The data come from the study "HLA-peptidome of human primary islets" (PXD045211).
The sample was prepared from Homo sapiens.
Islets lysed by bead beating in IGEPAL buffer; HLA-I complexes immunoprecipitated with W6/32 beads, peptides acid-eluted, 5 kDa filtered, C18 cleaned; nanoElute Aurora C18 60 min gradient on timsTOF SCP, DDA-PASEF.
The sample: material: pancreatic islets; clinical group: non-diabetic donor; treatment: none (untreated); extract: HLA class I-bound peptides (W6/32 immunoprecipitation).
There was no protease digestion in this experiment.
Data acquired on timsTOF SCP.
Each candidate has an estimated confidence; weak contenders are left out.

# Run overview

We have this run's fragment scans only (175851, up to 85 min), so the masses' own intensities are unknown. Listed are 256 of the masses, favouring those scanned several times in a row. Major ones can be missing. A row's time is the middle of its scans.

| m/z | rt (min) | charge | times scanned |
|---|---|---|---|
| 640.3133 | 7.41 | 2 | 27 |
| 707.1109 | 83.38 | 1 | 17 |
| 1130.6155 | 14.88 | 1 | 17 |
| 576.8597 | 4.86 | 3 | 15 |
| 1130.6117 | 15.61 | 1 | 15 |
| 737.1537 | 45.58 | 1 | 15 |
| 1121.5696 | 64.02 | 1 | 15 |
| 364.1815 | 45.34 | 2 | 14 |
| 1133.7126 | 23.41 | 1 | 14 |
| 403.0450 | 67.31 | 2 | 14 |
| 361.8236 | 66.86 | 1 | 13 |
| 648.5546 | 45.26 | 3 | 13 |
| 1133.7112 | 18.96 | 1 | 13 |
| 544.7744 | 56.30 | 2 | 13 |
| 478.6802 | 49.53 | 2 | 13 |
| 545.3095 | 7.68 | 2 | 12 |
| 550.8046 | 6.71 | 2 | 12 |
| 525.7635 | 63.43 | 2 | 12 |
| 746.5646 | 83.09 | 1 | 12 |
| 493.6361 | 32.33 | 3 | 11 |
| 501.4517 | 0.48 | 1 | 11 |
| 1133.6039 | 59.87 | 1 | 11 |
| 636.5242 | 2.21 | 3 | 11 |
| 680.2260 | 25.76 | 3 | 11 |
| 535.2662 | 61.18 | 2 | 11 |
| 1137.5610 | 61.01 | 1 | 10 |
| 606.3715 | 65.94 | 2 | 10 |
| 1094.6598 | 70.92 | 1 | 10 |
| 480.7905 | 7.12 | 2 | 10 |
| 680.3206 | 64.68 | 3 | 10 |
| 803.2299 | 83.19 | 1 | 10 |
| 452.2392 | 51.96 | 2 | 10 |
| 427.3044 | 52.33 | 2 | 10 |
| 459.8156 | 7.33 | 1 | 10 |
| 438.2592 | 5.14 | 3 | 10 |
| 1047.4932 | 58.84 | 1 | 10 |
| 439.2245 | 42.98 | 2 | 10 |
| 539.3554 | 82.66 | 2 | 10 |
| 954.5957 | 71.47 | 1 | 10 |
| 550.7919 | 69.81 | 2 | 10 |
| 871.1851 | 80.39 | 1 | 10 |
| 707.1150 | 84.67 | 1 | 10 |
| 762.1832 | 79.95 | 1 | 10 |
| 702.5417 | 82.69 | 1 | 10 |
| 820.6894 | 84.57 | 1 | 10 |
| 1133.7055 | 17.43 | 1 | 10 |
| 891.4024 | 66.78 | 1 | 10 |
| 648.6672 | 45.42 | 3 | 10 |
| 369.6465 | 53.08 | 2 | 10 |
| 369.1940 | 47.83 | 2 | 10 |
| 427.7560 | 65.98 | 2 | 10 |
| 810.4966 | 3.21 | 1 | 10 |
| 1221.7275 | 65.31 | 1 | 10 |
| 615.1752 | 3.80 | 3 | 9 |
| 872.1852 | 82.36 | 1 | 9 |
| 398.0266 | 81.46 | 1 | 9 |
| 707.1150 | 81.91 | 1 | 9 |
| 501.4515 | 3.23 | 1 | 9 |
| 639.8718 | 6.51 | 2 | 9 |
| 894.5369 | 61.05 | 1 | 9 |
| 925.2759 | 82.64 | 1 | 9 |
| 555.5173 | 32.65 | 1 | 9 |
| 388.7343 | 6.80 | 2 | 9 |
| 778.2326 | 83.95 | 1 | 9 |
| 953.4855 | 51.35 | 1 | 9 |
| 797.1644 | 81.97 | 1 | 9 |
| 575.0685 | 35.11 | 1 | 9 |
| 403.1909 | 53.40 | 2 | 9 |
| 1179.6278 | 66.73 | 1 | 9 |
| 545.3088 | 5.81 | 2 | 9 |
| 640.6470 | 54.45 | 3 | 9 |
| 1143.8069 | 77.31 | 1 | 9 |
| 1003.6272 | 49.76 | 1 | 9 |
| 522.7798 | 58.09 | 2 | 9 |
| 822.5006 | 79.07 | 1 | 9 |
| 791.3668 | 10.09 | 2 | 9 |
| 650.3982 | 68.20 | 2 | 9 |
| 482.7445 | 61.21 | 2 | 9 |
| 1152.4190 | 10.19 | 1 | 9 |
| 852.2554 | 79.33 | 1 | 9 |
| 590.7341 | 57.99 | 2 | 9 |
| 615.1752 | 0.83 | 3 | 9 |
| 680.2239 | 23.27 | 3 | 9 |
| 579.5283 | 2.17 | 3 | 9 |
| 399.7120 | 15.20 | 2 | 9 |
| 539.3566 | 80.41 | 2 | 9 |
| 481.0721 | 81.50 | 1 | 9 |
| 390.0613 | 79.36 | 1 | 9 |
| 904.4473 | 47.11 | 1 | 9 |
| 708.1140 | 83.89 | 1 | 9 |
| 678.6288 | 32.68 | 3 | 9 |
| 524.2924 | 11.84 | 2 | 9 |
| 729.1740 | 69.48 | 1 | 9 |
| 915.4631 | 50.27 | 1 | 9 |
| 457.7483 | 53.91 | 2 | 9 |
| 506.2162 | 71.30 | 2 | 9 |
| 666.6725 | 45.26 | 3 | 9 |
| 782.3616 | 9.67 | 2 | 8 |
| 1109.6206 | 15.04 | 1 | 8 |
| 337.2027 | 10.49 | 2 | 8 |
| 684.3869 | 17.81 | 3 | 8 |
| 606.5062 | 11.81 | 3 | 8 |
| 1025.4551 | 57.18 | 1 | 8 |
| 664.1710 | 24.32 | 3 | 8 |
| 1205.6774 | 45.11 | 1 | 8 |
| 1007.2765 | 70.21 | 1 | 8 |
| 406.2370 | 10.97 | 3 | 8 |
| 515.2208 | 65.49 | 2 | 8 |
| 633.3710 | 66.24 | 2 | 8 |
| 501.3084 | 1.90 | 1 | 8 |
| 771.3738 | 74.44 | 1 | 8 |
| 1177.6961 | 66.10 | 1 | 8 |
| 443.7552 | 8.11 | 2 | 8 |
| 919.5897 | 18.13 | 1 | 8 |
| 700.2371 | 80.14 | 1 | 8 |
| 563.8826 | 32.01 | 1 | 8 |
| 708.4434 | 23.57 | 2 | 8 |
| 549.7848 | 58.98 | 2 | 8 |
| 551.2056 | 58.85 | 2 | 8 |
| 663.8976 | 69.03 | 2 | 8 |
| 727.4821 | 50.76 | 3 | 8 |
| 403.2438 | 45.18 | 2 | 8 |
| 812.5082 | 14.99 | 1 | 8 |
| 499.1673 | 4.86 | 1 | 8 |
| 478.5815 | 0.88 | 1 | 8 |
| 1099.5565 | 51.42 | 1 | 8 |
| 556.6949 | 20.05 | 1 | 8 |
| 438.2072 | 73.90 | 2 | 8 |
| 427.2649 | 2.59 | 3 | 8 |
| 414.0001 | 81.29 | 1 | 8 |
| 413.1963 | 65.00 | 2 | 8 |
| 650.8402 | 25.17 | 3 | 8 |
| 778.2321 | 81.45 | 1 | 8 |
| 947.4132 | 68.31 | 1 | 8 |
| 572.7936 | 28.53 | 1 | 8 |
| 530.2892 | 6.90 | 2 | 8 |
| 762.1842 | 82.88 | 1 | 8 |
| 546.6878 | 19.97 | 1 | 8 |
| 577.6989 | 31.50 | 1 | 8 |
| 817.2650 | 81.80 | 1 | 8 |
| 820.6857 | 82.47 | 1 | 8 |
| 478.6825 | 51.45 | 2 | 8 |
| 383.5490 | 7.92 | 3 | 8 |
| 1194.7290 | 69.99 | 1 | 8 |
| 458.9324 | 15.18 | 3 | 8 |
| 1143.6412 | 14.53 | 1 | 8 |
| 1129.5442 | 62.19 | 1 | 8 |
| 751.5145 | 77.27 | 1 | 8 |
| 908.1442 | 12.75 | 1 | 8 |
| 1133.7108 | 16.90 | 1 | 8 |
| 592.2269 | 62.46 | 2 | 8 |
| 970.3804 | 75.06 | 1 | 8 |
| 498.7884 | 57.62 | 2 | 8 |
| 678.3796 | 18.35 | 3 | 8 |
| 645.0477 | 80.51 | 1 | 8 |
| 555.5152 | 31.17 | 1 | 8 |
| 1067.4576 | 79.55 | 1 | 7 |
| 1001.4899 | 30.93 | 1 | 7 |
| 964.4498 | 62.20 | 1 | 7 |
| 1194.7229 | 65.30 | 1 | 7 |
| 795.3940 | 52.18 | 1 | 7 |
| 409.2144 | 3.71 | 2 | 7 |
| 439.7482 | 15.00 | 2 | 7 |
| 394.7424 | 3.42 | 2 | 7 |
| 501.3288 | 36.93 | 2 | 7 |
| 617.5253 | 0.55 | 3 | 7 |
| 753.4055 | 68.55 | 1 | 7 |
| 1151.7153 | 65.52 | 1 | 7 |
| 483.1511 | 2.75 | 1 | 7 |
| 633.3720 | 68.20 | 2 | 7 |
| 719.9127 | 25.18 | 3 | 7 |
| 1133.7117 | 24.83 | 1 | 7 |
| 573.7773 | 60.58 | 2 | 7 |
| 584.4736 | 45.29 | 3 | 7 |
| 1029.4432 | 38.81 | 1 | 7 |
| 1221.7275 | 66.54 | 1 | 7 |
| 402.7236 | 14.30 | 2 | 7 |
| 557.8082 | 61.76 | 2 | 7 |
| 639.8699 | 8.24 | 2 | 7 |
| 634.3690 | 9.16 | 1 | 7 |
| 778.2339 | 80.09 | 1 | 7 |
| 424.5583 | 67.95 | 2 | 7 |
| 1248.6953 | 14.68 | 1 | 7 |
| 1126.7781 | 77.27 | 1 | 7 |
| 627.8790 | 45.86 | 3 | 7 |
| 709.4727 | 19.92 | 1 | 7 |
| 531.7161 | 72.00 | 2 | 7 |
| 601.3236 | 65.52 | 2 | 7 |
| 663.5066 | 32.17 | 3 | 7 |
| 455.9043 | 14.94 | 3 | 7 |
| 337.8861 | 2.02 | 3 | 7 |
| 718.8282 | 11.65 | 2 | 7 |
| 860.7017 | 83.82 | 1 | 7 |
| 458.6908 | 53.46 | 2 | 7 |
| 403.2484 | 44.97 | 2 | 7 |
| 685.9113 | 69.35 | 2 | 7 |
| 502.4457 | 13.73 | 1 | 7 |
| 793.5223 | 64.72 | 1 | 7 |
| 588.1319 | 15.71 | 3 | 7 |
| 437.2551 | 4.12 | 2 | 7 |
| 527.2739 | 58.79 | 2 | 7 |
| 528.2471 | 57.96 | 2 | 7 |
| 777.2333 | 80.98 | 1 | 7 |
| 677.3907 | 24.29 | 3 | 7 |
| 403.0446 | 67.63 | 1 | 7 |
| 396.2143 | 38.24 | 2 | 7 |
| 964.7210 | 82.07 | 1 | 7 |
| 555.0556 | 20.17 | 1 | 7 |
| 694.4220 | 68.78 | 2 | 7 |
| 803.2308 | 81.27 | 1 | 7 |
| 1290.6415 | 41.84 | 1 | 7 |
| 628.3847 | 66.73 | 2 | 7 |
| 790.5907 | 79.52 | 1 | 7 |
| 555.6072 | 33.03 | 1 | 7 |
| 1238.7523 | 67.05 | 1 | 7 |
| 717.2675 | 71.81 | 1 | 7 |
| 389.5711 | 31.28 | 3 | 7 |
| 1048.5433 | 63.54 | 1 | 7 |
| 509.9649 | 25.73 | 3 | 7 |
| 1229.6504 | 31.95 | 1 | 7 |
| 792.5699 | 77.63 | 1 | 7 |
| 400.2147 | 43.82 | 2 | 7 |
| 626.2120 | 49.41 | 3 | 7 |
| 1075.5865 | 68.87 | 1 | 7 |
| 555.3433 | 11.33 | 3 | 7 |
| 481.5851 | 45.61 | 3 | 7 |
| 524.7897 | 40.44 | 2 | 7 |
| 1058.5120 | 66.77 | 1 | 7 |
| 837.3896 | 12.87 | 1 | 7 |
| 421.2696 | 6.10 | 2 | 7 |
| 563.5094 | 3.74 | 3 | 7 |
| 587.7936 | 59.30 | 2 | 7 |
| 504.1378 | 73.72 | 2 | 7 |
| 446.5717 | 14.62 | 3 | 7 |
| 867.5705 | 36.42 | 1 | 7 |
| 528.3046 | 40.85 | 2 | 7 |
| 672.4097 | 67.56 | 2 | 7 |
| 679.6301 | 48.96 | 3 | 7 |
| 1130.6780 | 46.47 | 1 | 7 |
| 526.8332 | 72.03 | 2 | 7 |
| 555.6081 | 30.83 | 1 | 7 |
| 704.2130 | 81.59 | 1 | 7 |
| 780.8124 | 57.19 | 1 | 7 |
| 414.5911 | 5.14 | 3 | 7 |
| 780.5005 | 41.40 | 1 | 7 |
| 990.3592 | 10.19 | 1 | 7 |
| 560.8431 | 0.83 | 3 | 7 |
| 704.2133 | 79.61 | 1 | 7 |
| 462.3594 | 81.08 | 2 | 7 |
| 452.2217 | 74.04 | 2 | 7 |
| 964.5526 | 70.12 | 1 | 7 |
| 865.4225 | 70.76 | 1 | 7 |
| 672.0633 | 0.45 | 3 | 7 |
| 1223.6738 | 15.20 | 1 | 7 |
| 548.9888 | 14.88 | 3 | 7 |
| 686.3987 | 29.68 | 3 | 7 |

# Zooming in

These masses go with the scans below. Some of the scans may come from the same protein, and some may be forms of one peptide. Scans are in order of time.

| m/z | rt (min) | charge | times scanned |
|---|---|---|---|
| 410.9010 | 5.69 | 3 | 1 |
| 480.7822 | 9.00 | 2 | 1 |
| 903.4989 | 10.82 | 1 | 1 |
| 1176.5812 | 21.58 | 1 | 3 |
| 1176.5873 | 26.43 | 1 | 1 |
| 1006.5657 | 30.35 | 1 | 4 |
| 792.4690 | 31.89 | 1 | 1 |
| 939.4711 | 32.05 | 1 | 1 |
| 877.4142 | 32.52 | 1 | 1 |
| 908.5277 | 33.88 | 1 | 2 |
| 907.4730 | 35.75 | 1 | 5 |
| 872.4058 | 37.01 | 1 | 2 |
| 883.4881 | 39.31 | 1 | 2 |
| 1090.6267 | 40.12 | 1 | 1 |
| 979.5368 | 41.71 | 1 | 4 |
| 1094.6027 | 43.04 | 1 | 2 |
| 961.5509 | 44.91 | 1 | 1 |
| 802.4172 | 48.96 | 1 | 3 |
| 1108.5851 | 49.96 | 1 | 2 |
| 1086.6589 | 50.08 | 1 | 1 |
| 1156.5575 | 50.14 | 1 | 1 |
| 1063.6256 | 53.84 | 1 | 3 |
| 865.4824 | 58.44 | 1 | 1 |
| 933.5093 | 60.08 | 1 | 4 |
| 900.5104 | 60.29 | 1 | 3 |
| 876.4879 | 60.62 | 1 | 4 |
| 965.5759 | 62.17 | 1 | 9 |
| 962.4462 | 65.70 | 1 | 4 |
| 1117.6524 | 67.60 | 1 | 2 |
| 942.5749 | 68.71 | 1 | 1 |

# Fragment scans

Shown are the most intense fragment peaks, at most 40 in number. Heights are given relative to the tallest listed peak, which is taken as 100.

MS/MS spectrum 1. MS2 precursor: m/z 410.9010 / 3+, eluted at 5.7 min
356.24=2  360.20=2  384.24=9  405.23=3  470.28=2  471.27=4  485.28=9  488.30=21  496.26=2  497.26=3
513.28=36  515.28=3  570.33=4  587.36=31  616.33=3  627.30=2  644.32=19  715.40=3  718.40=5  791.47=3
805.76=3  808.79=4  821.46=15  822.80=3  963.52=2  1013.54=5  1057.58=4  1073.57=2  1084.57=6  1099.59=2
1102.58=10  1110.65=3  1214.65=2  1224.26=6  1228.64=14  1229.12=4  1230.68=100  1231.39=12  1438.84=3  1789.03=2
Top candidate: RINEMVNRAK, probability 99%
Peak assignments: {"356.24": "a3", "384.24": "b3", "405.23": "p-NH3+++", "470.28": "y4-H2O", "471.27": "y4-NH3", "485.28": "a4", "488.30": "y4", "496.26": "b4-NH3", "513.28": "b4", "570.33": "y5-NH3", "587.36": "y5", "616.33": "a5", "627.30": "b5-NH3", "644.32": "b5", "718.40": "y6", "1013.54": "b8", "1084.57": "b9", "1230.68": "p"}

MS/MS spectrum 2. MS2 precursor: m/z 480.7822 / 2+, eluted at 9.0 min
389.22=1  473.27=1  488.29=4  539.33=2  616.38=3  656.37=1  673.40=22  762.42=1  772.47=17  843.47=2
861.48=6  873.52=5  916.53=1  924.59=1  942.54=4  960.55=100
Top candidate: STVGKVRDV, probability 99%
Peak assignments: {"389.22": "y3", "473.27": "b5", "488.29": "y4", "616.38": "y5", "656.37": "y6-NH3", "673.40": "y6", "772.47": "y7", "843.47": "b8", "873.52": "y8", "960.55": "p"}

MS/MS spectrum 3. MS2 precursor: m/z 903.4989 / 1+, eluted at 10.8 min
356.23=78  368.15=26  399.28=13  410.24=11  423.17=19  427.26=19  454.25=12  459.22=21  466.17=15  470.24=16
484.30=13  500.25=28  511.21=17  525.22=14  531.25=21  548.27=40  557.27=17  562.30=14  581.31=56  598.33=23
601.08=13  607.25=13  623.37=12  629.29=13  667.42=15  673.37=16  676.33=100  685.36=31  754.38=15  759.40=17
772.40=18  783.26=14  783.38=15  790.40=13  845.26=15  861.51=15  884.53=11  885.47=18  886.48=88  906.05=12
Top candidate: KVQAGNSSL, probability 99%
Peak assignments: {"356.23": "b3", "399.28": "a4", "410.24": "b4-NH3", "427.26": "b4", "459.22": "y5-H2O", "484.30": "b5", "531.25": "y6-NH3", "548.27": "y6", "581.31": "b6-NH3", "598.33": "b6", "676.33": "y7", "685.36": "b7", "754.38": "b8-H2O", "772.40": "b8", "885.47": "p-H2O", "886.48": "p-NH3"}

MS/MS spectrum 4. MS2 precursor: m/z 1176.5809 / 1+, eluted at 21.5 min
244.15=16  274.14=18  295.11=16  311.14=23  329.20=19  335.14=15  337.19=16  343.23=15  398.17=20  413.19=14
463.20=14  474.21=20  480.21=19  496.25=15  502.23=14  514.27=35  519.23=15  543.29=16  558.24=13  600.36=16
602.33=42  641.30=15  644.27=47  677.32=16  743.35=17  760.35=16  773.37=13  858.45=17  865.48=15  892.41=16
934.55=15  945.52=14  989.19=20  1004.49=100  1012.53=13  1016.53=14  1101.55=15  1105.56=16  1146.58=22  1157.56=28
Top candidate: YFYTSVSRPG, probability 99%
Peak assignments: {"274.14": "internal-SVS", "311.14": "b2", "474.21": "b3", "602.33": "y6", "644.27": "b5-H2O", "743.35": "b6-H2O", "1004.49": "b8", "1101.55": "b9"}

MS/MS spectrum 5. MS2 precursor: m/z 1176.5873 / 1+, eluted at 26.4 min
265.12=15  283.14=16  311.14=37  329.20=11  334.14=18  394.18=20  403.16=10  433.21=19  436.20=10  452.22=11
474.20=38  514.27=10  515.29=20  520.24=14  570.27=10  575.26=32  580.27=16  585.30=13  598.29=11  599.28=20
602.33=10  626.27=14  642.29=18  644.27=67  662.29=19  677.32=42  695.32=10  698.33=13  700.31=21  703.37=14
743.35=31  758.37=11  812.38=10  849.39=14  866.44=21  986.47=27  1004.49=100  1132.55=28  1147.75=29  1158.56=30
The same precursor as scan 4, but 5 min later. Recurring here: that scan's b2, b3, b8 and y6.
Top candidate: YFYTSVSRPG, probability 99%
Peak assignments: {"265.12": "internal-YT", "283.14": "a2", "311.14": "b2", "329.20": "y3", "474.20": "b3", "515.29": "y5", "575.26": "b4", "585.30": "y6-NH3", "602.33": "y6", "644.27": "b5-H2O", "662.29": "b5", "703.37": "y7", "743.35": "b6-H2O", "849.39": "y8-NH3", "866.44": "y8", "986.47": "b8-H2O", "1004.49": "b8", "1158.56": "p-H2O"}

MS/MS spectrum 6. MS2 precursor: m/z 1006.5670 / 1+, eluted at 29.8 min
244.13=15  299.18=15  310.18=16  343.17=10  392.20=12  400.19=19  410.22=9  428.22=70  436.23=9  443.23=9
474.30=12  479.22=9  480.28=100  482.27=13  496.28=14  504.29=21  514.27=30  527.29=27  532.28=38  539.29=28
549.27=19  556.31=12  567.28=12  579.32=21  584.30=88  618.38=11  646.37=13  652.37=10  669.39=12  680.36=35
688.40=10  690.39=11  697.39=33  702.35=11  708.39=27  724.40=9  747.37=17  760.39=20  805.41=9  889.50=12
Top candidate: ALNEVGIYK, probability 99%
Peak assignments: {"299.18": "b3", "310.18": "y2", "343.17": "internal-NEV", "400.19": "internal-NEVG", "428.22": "b4", "480.28": "y4", "527.29": "b5", "556.31": "a6", "567.28": "b6-NH3", "584.30": "b6", "669.39": "a7", "680.36": "b7-NH3", "690.39": "y6-H2O", "697.39": "b7", "708.39": "y6", "805.41": "y7-NH3"}

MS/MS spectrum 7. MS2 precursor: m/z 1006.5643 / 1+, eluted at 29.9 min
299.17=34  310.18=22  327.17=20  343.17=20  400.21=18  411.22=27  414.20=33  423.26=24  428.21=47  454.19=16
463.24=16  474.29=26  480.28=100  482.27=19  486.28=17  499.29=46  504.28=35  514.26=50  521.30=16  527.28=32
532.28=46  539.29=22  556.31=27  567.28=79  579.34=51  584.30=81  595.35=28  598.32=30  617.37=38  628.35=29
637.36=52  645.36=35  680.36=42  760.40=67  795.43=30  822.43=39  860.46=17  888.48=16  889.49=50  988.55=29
The same precursor as scan 6 and at about the same time. Recurring here: that scan's b3, b4, b5, b6, y2 and y4.
Top candidate: ALNEVGIYK, probability 99%
Peak assignments: {"299.17": "b3", "310.18": "y2", "343.17": "internal-NEV", "423.26": "y3", "428.21": "b4", "480.28": "y4", "499.29": "a5", "527.28": "b5", "556.31": "a6", "567.28": "b6-NH3", "579.34": "y5", "584.30": "b6", "680.36": "b7-NH3", "822.43": "y7", "860.46": "b8", "988.55": "p-H2O"}

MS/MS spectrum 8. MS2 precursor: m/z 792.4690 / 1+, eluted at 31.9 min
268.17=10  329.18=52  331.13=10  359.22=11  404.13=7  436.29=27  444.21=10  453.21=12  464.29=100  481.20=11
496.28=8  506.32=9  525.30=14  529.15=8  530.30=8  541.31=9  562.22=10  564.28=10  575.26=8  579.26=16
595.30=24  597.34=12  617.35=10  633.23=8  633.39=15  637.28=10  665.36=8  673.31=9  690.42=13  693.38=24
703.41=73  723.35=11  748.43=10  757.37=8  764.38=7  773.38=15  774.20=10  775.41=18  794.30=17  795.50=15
Top candidate: VPAPVPAAA, probability 99%
Peak assignments: {"268.17": "b3", "329.18": "y4", "436.29": "a5", "464.29": "b5", "525.30": "y6", "693.38": "y8", "703.41": "b8", "775.41": "p-NH3"}

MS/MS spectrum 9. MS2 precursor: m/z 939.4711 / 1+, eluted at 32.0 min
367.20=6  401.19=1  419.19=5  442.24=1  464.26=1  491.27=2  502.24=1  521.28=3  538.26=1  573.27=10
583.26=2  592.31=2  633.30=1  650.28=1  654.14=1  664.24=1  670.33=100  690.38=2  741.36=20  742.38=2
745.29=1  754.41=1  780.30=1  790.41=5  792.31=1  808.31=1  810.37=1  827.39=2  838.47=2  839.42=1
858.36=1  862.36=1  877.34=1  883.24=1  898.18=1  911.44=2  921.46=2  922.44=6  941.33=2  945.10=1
Top candidate: TPAPPGPATM, probability 99%
Peak assignments: {"367.20": "b4", "401.19": "y4-H2O", "419.19": "y4", "464.26": "b5", "521.28": "b6", "573.27": "y6", "670.33": "y7", "741.36": "y8", "742.38": "y8 isotope", "790.41": "b9", "921.46": "p-H2O", "922.44": "p-NH3"}

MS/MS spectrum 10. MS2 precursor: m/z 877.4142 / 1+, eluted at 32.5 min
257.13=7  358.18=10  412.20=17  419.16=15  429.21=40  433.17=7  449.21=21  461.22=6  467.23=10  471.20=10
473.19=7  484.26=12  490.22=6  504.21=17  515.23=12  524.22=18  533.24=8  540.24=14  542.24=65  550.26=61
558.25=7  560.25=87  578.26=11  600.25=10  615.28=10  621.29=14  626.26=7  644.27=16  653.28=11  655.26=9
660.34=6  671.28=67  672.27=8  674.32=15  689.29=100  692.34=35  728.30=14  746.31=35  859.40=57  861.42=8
Top candidate: GQAATMEGI, probability 99%
Peak assignments: {"257.13": "b3", "412.20": "b5-NH3", "419.16": "internal-TMEG", "429.21": "b5", "433.17": "internal-ATME", "449.21": "y4", "542.24": "b6-H2O", "550.26": "y5", "560.25": "b6", "621.29": "y6", "671.28": "b7-H2O", "672.27": "b7-NH3", "674.32": "y7-H2O", "689.29": "b7", "692.34": "y7", "728.30": "b8-H2O", "746.31": "b8", "859.40": "p-H2O"}

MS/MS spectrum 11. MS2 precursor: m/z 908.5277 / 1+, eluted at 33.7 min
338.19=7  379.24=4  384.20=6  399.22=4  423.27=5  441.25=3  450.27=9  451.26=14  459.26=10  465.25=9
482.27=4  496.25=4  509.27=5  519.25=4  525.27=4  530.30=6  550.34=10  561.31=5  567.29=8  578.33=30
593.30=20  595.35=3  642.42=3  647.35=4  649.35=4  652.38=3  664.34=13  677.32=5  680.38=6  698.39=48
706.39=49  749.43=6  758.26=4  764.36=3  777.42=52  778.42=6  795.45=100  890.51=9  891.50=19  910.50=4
Top candidate: IPPAAQQAL, probability 99%
Peak assignments: {"379.24": "b4", "441.25": "y4-H2O", "450.27": "b5", "459.26": "y4", "465.25": "internal-PPAAQ", "496.25": "internal-PAAQQ", "530.30": "y5", "550.34": "a6", "561.31": "b6-NH3", "567.29": "internal-PAAQQA", "578.33": "b6", "593.30": "internal-PPAAQQ", "698.39": "y7", "706.39": "b7", "749.43": "a8", "777.42": "b8", "778.42": "y8-NH3", "795.45": "y8", "890.51": "p-H2O", "891.50": "p-NH3"}

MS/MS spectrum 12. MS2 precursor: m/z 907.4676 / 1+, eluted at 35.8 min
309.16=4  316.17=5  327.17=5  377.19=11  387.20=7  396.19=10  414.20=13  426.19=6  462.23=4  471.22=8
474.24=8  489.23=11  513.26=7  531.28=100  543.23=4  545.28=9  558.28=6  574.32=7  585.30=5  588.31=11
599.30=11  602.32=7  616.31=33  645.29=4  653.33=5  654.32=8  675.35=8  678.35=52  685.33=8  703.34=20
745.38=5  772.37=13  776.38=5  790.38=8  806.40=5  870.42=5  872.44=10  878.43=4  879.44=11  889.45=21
Top candidate: TQFPAASSV, probability 99%
Peak assignments: {"316.17": "internal-FPA", "327.17": "internal-PAAS", "377.19": "b3", "387.20": "internal-FPAA", "414.20": "internal-PAASS", "474.24": "b4", "513.26": "y6-H2O", "531.28": "y6", "545.28": "b5", "588.31": "a6", "599.30": "b6-NH3", "616.31": "b6", "675.35": "a7", "678.35": "y7", "685.33": "b7-H2O", "703.34": "b7", "772.37": "b8-H2O", "790.38": "b8", "806.40": "y8", "889.45": "p-H2O"}

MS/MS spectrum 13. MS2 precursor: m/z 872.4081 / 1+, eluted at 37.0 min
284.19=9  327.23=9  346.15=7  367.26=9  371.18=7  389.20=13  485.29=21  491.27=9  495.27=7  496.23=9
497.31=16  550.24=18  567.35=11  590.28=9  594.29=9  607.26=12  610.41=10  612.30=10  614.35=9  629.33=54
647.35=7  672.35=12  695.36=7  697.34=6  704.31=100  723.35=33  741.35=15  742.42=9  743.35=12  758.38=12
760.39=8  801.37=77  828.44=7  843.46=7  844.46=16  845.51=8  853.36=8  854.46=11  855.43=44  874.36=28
Top candidate: APPGPATMM, probability 99%
Peak assignments: {"491.27": "b6", "550.24": "y5", "607.26": "y6", "695.36": "a8", "704.31": "y7", "723.35": "b8", "801.37": "y8"}

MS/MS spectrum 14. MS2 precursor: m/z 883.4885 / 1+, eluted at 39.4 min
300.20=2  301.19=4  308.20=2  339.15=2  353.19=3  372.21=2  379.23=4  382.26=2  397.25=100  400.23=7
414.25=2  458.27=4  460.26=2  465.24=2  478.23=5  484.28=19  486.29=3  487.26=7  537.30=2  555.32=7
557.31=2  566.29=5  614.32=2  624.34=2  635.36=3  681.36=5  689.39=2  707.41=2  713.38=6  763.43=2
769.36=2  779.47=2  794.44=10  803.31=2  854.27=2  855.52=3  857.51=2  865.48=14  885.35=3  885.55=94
Top candidate: GLSAASPPLA, probability 99%
Peak assignments: {"300.20": "y3", "308.20": "internal-PPL", "379.23": "y4-H2O", "397.25": "y4", "400.23": "b5", "484.28": "y5", "487.26": "b6", "537.30": "y6-H2O", "555.32": "y6", "566.29": "b7-H2O", "681.36": "b8", "713.38": "y8", "794.44": "b9", "865.48": "p-H2O"}

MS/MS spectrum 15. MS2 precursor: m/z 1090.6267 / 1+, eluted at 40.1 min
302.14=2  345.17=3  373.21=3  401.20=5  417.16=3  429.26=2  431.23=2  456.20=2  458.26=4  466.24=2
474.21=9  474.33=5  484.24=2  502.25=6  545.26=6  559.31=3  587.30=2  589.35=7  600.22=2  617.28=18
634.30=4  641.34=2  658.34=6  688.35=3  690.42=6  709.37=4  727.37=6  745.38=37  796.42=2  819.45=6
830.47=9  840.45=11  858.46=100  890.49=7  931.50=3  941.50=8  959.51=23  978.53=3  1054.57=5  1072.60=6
Top candidate: SLAETDKITL, probability 90%
Peak assignments: {"302.14": "internal-AET", "373.21": "a4", "401.20": "b4", "417.16": "internal-AETD", "458.26": "internal-TDKI", "474.33": "y4", "484.24": "b5-H2O", "502.25": "b5", "589.35": "y5", "617.28": "b6", "690.42": "y6", "727.37": "b7-H2O", "745.38": "b7", "819.45": "y7", "830.47": "a8", "840.45": "b8-H2O", "858.46": "b8", "890.49": "y8", "931.50": "a9", "941.50": "b9-H2O", "959.51": "b9", "1072.60": "p-H2O"}

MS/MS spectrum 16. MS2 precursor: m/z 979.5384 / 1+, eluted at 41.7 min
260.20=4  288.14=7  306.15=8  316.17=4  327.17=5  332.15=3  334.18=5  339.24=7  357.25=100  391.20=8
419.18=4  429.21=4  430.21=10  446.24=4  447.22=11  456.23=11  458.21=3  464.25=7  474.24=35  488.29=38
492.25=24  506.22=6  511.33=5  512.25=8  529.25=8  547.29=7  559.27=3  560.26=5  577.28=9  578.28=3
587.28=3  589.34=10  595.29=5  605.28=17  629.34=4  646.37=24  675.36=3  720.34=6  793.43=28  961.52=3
Top candidate: SVFGTMPLK, probability 99%
Peak assignments: {"260.20": "y2", "288.14": "internal-FGT-H2O", "306.15": "internal-FGT", "334.18": "b3", "339.24": "y3-H2O", "357.25": "y3", "391.20": "b4", "464.25": "a5", "474.24": "b5-H2O", "488.29": "y4", "492.25": "b5", "589.34": "y5", "605.28": "b6-H2O", "629.34": "y6-NH3", "646.37": "y6", "720.34": "b7", "793.43": "y7", "961.52": "p-H2O"}

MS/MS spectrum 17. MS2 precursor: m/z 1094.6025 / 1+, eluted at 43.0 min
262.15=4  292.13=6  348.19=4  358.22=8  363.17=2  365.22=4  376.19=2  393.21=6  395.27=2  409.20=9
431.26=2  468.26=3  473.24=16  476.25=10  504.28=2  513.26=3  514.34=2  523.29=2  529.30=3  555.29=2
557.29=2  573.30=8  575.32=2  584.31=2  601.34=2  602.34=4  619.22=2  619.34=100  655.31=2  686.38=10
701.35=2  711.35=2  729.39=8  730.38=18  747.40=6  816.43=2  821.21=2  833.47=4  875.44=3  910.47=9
Top candidate: ALYQPLFDK, probability 99%
Peak assignments: {"262.15": "y2", "292.13": "internal-YQ", "348.19": "b3", "358.22": "internal-PLF", "376.19": "internal-LFD", "409.20": "y3", "473.24": "internal-PLFD", "476.25": "b4", "504.28": "y4-H2O", "555.29": "b5-H2O", "573.30": "b5", "601.34": "y5-H2O", "602.34": "y5-NH3", "619.34": "y5", "686.38": "b6", "729.39": "y6-H2O", "730.38": "y6-NH3", "747.40": "y6", "816.43": "b7-NH3", "833.47": "b7", "910.47": "y7"}

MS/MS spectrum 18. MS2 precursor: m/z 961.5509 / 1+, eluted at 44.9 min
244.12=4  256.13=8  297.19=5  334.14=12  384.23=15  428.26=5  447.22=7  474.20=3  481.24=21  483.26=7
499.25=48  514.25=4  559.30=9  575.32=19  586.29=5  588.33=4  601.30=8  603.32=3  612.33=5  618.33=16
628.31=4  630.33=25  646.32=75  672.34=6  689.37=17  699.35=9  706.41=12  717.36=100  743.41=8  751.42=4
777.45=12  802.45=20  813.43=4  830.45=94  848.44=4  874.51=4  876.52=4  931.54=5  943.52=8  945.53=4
Top candidate: SPAKDFALL, probability 99%
Peak assignments: {"256.13": "b3", "297.19": "internal-PAK", "334.14": "internal-DFA", "384.23": "b4", "447.22": "internal-DFAL", "481.24": "b5-H2O", "499.25": "b5", "618.33": "a6", "628.31": "b6-H2O", "630.33": "internal-PAKDFA", "646.32": "b6", "689.37": "a7", "699.35": "b7-H2O", "706.41": "y6", "717.36": "b7", "777.45": "y7", "802.45": "a8", "830.45": "b8", "874.51": "y8", "943.52": "p-H2O"}

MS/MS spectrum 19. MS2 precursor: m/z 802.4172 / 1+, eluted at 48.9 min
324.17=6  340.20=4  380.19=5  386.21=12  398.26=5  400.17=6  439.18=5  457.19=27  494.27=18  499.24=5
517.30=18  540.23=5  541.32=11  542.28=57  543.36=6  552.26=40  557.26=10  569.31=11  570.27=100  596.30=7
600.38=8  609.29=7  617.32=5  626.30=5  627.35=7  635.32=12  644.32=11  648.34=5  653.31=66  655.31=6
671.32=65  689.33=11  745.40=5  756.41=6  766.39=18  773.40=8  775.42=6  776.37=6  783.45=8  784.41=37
Top candidate: GPMGGGLTL, probability 99%
Peak assignments: {"400.17": "b5", "439.18": "b6-H2O", "457.19": "b6", "517.30": "y6", "542.28": "a7", "552.26": "b7-H2O", "570.27": "b7", "648.34": "y7", "653.31": "b8-H2O", "671.32": "b8", "745.40": "y8", "784.41": "p-H2O"}

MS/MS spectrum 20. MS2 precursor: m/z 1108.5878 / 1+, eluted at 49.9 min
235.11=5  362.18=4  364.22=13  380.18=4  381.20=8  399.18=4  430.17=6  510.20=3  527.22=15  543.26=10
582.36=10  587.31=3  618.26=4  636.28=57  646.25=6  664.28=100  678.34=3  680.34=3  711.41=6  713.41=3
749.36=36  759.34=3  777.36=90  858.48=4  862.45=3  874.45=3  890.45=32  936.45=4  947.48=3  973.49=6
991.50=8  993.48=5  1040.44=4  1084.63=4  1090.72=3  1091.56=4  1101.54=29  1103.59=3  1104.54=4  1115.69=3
Top candidate: SFYEHIITV, probability 99%
Peak assignments: {"235.11": "b2", "430.17": "internal-YEH", "527.22": "b4", "543.26": "internal-YEHI", "582.36": "y5", "636.28": "a5", "664.28": "b5", "711.41": "y6", "749.36": "a6", "759.34": "b6-H2O", "777.36": "b6", "862.45": "a7", "890.45": "b7", "973.49": "b8-H2O", "991.50": "b8"}

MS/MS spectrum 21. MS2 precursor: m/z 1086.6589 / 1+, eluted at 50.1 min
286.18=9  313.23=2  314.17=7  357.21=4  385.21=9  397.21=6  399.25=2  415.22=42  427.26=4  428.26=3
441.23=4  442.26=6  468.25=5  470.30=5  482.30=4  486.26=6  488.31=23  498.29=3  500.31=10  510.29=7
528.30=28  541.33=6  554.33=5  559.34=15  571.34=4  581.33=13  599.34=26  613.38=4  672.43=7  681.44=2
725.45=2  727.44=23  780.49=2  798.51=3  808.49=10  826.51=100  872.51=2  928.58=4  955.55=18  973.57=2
Top candidate: TLAEIAKVEL, probability 99%
Peak assignments: {"286.18": "b3", "314.17": "internal-LAE", "357.21": "internal-KVE", "385.21": "internal-AEIA", "415.22": "b4", "427.26": "internal-LAEI", "428.26": "internal-AKVE", "442.26": "internal-EIAK", "470.30": "y4-H2O", "488.31": "y4", "500.31": "a5", "510.29": "b5-H2O", "528.30": "b5", "541.33": "y5-H2O", "559.34": "y5", "571.34": "a6", "581.33": "b6-H2O", "599.34": "b6", "672.43": "y6", "727.44": "b7", "798.51": "a8", "808.49": "b8-H2O", "826.51": "b8", "872.51": "y8", "955.55": "b9"}

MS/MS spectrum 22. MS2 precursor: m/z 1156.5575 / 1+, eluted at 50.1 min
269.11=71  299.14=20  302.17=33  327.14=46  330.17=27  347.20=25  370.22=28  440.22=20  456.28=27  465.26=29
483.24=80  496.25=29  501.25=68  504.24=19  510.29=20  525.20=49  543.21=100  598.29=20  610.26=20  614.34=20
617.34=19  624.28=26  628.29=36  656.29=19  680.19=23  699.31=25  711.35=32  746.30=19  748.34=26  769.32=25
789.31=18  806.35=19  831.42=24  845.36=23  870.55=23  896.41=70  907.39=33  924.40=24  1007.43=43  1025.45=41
Top candidate: YYTDIMHTL, probability 99%
Peak assignments: {"269.11": "internal-MH", "299.14": "a2", "327.14": "b2", "330.17": "internal-TDI", "370.22": "y3", "483.24": "y4-H2O", "501.25": "y4", "525.20": "b4-H2O", "543.21": "b4", "614.34": "y5", "628.29": "a5", "656.29": "b5", "711.35": "y6-H2O", "769.32": "b6-H2O", "896.41": "a7", "924.40": "b7", "1007.43": "b8-H2O", "1025.45": "b8"}

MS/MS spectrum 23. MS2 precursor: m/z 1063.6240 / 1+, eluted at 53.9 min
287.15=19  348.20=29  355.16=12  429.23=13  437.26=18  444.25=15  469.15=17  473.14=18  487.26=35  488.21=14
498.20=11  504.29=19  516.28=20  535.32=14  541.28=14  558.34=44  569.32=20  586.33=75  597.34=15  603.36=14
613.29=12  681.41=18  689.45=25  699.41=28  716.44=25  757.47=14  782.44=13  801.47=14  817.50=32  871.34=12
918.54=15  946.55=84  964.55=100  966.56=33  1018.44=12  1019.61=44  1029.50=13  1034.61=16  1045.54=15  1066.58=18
Top candidate: SLFRVITEV, probability 99%
Peak assignments: {"348.20": "b3", "487.26": "b4-NH3", "504.29": "b4", "586.33": "b5-NH3", "603.36": "b5", "699.41": "b6-NH3", "716.44": "b6", "817.50": "b7", "918.54": "a8", "946.55": "b8"}

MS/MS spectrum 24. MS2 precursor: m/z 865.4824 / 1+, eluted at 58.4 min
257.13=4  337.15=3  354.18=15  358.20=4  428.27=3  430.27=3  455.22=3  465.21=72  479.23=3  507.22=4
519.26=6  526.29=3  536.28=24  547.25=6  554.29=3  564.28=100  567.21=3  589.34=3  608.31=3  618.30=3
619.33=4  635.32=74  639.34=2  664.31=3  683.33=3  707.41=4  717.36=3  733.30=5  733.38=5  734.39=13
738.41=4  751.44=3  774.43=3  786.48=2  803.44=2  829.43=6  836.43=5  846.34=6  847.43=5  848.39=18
Top candidate: (pyro)-QPAGQVAVL, probability 99%
Peak assignments: {"257.13": "internal-AGQ", "337.15": "b4", "354.18": "internal-PAGQ", "465.21": "b5", "536.28": "a6", "547.25": "b6-NH3", "564.28": "b6", "635.32": "b7", "717.36": "b8-NH3", "734.39": "b8"}

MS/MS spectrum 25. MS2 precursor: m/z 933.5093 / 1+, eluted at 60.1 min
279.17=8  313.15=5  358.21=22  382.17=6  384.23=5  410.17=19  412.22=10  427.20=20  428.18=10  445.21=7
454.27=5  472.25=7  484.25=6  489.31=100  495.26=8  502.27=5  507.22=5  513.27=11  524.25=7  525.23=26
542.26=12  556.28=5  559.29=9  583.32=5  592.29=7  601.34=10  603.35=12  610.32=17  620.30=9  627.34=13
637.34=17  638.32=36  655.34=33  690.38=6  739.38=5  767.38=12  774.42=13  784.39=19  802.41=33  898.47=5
Top candidate: GSVSNPLFL, probability 99%
Peak assignments: {"279.17": "y2", "313.15": "b4-H2O", "358.21": "internal-PLF", "412.22": "internal-SNPL", "427.20": "b5-H2O", "428.18": "b5-NH3", "445.21": "b5", "472.25": "internal-NPLF", "489.31": "y4", "524.25": "b6-H2O", "525.23": "b6-NH3", "542.26": "b6", "603.35": "y5", "627.34": "a7", "637.34": "b7-H2O", "638.32": "b7-NH3", "655.34": "b7", "690.38": "y6", "774.42": "a8", "784.39": "b8-H2O", "802.41": "b8"}

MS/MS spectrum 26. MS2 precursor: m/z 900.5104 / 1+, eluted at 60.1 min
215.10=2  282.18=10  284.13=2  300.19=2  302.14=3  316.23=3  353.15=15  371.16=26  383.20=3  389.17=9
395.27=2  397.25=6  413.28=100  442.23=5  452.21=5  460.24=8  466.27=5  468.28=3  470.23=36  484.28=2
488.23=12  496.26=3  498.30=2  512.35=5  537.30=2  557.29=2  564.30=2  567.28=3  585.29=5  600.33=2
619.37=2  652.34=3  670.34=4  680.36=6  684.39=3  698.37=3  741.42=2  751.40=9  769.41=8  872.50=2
Top candidate: DVSSVPLAI, probability 99%
Peak assignments: {"215.10": "b2", "282.18": "internal-PLA", "302.14": "b3", "316.23": "y3", "371.16": "b4-H2O", "389.17": "b4", "395.27": "y4-H2O", "397.25": "internal-SVPL", "413.28": "y4", "460.24": "a5", "470.23": "b5-H2O", "488.23": "b5", "512.35": "y5", "557.29": "a6", "567.28": "b6-H2O", "585.29": "b6", "680.36": "b7-H2O", "698.37": "b7", "741.42": "a8", "751.40": "b8-H2O", "769.41": "b8"}

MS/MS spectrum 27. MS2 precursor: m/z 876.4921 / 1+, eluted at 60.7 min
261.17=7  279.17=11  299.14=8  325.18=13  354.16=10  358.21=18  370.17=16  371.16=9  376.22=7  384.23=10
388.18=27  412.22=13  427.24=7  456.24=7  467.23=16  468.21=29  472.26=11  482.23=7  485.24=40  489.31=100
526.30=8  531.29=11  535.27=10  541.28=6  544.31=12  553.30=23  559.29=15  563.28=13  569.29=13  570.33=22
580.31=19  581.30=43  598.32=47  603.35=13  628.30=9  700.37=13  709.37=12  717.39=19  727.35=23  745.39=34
Against scan 25, this peptide measures about 57.02 Da lighter. Recurring here: scan 25's y2, y4 and y5. Shifted by that mass: that scan's b5 to 388.18 (b4 here), b6 to 485.24 (b5 here), b7 to 598.32 (b6 here), b8 to 745.39 (b7 here).
Top candidate: SVSNPLFL, probability 98%
Peak assignments: {"279.17": "y2", "299.14": "internal-SNP", "325.18": "internal-NPL", "358.21": "internal-PLF", "370.17": "b4-H2O", "371.16": "b4-NH3", "388.18": "b4", "412.22": "internal-SNPL", "467.23": "b5-H2O", "468.21": "b5-NH3", "472.26": "internal-NPLF", "485.24": "b5", "489.31": "y4", "570.33": "a6", "580.31": "b6-H2O", "581.30": "b6-NH3", "598.32": "b6", "603.35": "y5", "717.39": "a7", "745.39": "b7"}

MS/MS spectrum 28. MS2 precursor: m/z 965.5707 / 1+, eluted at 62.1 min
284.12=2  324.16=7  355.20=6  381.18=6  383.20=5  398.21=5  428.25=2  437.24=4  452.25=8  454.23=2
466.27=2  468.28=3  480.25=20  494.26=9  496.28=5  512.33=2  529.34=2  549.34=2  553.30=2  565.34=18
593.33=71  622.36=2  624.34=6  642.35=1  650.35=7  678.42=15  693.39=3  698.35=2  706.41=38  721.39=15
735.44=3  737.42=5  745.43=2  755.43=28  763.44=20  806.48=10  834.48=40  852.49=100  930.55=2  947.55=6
Top candidate: LPPEGVLGAL, probability 99%
Peak assignments: {"324.16": "internal-PPE", "381.18": "internal-PPEG", "383.20": "internal-PEGV", "437.24": "b4", "466.27": "a5", "480.25": "internal-PPEGV", "494.26": "b5", "496.28": "internal-PEGVL", "529.34": "y6", "553.30": "internal-PEGVLG", "565.34": "a6", "593.33": "b6", "678.42": "a7", "706.41": "b7", "735.44": "a8", "737.42": "y8-H2O", "745.43": "b8-H2O", "755.43": "y8", "763.44": "b8", "806.48": "a9", "834.48": "b9", "852.49": "y9", "947.55": "p-H2O"}

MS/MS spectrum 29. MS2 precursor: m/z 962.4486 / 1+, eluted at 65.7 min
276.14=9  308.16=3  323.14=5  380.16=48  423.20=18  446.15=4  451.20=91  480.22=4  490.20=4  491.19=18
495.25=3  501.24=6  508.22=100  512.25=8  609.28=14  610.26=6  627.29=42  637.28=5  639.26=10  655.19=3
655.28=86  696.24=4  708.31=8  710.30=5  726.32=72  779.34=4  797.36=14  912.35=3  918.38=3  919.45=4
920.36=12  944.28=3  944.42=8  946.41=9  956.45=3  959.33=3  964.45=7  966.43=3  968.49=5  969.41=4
Top candidate: (pyro)-QPNGAGFAAF, probability 99%
Peak assignments: {"276.14": "internal-AGF", "308.16": "y3", "323.14": "b3", "380.16": "b4", "423.20": "a5", "451.20": "b5", "480.22": "a6", "490.20": "b6-H2O", "491.19": "b6-NH3", "508.22": "b6", "512.25": "y5", "627.29": "a7", "637.28": "b7-H2O", "655.28": "b7", "708.31": "b8-H2O", "726.32": "b8", "779.34": "b9-H2O", "797.36": "b9", "944.42": "p-H2O"}

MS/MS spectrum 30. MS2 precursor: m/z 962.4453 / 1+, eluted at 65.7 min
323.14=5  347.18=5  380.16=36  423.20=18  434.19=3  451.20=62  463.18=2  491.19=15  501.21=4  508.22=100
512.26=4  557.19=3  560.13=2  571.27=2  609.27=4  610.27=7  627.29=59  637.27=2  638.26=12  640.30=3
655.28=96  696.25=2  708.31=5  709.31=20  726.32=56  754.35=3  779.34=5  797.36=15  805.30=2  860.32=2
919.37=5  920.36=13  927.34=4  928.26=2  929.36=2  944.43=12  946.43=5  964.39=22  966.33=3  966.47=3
The same precursor as scan 29 and at about the same time. The peaks in common include that scan's b3, b4, b5, b6, b7, b8, b9 and y5.
Top candidate: (pyro)-QPNGAGFAAF, probability 99%
Peak assignments: {"323.14": "b3", "347.18": "internal-AGFA", "380.16": "b4", "423.20": "a5", "451.20": "b5", "491.19": "b6-NH3", "508.22": "b6", "512.26": "y5", "627.29": "a7", "637.27": "b7-H2O", "638.26": "b7-NH3", "640.30": "y7", "655.28": "b7", "708.31": "b8-H2O", "726.32": "b8", "754.35": "y8", "779.34": "b9-H2O", "797.36": "b9", "944.43": "p-H2O"}

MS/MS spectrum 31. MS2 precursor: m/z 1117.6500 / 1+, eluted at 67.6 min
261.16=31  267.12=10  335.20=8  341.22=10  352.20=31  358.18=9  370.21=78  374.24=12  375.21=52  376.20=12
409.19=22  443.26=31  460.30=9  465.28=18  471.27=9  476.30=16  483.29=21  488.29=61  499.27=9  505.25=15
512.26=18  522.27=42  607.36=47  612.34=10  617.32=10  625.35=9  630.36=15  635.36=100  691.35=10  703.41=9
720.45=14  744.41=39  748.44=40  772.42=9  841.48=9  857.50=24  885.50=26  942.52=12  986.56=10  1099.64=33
Top candidate: FLINFIHTL, probability 99%
Peak assignments: {"261.16": "b2", "341.22": "internal-LIN", "352.20": "y3-H2O", "370.21": "y3", "374.24": "b3", "375.21": "internal-INF", "460.30": "a4", "465.28": "y4-H2O", "483.29": "y4", "488.29": "b4", "499.27": "internal-FIHT", "512.26": "internal-NFIH", "607.36": "a5", "630.36": "y5", "635.36": "b5", "720.45": "a6", "744.41": "y6", "748.44": "b6", "857.50": "a7", "885.50": "b7", "1099.64": "p-H2O"}

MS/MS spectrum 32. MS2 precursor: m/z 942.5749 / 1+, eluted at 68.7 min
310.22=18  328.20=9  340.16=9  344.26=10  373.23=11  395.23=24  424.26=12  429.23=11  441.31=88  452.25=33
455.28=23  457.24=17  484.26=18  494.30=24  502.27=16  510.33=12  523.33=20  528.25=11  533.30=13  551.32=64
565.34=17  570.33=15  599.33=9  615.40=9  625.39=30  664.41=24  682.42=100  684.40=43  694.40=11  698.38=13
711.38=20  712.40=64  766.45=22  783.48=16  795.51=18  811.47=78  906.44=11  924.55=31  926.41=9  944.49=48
Top candidate: FLGPSPLVI, probability 99%
Peak assignments: {"310.22": "internal-PLV", "344.26": "y3", "395.23": "internal-PSPL", "441.31": "y4", "484.26": "b5-H2O", "494.30": "internal-PSPLV", "502.27": "b5", "510.33": "y5-H2O", "599.33": "b6", "625.39": "y6", "664.41": "y7-H2O", "682.42": "y7", "684.40": "a7", "694.40": "b7-H2O", "712.40": "b7", "783.48": "a8", "795.51": "y8", "811.47": "b8", "924.55": "p-H2O"}

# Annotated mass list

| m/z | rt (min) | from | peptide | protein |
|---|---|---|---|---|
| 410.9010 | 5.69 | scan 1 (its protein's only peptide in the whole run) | RINEMVNRAK | NAGK (rests on one peptide) |
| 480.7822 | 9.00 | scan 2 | STVGKVRDV | RBM39 |
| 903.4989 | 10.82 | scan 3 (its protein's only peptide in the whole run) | KVQAGNSSL | PSAT1 (rests on one peptide) |
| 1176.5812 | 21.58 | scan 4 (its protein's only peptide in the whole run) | YFYTSVSRPG | HLA-B (rests on one peptide) |
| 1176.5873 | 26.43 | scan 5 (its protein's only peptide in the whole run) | YFYTSVSRPG | HLA-B (rests on one peptide) |
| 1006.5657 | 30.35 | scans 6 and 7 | ALNEVGIYK | RINT1 |
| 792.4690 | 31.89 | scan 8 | VPAPVPAAA | PCSK1N |
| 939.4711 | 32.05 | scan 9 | TPAPPGPATM | NONO |
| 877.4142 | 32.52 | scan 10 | GQAATMEGI | NONO |
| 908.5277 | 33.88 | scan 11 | IPPAAQQAL | RBM39 |
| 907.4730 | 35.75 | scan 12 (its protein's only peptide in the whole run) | TQFPAASSV | SPEN (rests on one peptide) |
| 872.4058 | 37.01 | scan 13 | APPGPATMM | NONO |
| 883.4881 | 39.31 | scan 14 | GLSAASPPLA | PCSK1N |
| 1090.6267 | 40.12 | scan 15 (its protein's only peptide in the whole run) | SLAETDKITL | ATP6V1A (rests on one peptide) |
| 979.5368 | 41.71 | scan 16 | SVFGTMPLK | EXT2 |
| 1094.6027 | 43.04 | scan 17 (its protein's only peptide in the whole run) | ALYQPLFDK | NAP1L4 (rests on one peptide) |
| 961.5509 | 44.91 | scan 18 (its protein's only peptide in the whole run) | SPAKDFALL | FUT2 (rests on one peptide) |
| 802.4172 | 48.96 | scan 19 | GPMGGGLTL | KMT2A |
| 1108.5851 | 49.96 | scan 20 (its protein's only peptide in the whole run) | SFYEHIITV | DCAF12 (rests on one peptide) |
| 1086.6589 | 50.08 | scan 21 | TLAEIAKVEL | NONO |
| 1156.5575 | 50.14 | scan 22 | YYTDIMHTL | PLXNB2 |
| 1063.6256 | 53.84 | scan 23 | SLFRVITEV | EXT2 |
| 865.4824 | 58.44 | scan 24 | (pyro)-QPAGQVAVL | KMT2A |
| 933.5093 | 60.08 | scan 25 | GSVSNPLFL | EXT2 |
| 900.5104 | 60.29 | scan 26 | DVSSVPLAI | RBM39 |
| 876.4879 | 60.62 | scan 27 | SVSNPLFL | EXT2 |
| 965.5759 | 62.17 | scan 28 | LPPEGVLGAL | PCSK1N |
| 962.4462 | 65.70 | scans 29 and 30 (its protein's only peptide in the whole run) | (pyro)-QPNGAGFAAF | AGFG1 (rests on one peptide) |
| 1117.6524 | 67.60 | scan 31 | FLINFIHTL | PLXNB2 |
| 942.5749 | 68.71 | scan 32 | FLGPSPLVI | PLXNB2 |

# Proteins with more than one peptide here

- Scans 2, 11 and 26: 3 peptides of RNA-binding protein 39 (RBM39, Q14498). These scans cover residues 174-182, 203-211 and 371-379 of its 530 residues.
- Scans 8, 14 and 28: 3 peptides of ProSAAS (PCSK1N, Q9UHG2). These scans cover residues 42-51, 155-163 and 230-239 of its 260 residues.
- Scans 9, 10, 13 and 21: 4 peptides of Non-POU domain-containing octamer-binding protein (NONO, Q15233). These scans cover residues 120-129, 410-420 and 436-444 of its 471 residues.
- Scans 16, 23, 25 and 27: 4 peptides of Exostosin-2 (EXT2, Q93063). These scans cover residues 438-446, 468-476 and 682-690 of its 718 residues.
- Scans 19 and 24: 2 peptides of Histone-lysine N-methyltransferase 2A (KMT2A, Q03164). These scans cover residues 3123-3131 and 3606-3614 of its 3969 residues.
- Scans 22, 31 and 32: 3 peptides of Plexin-B2 (PLXNB2, O15031). These scans cover residues 669-677, 1328-1336 and 1364-1372 of its 1838 residues.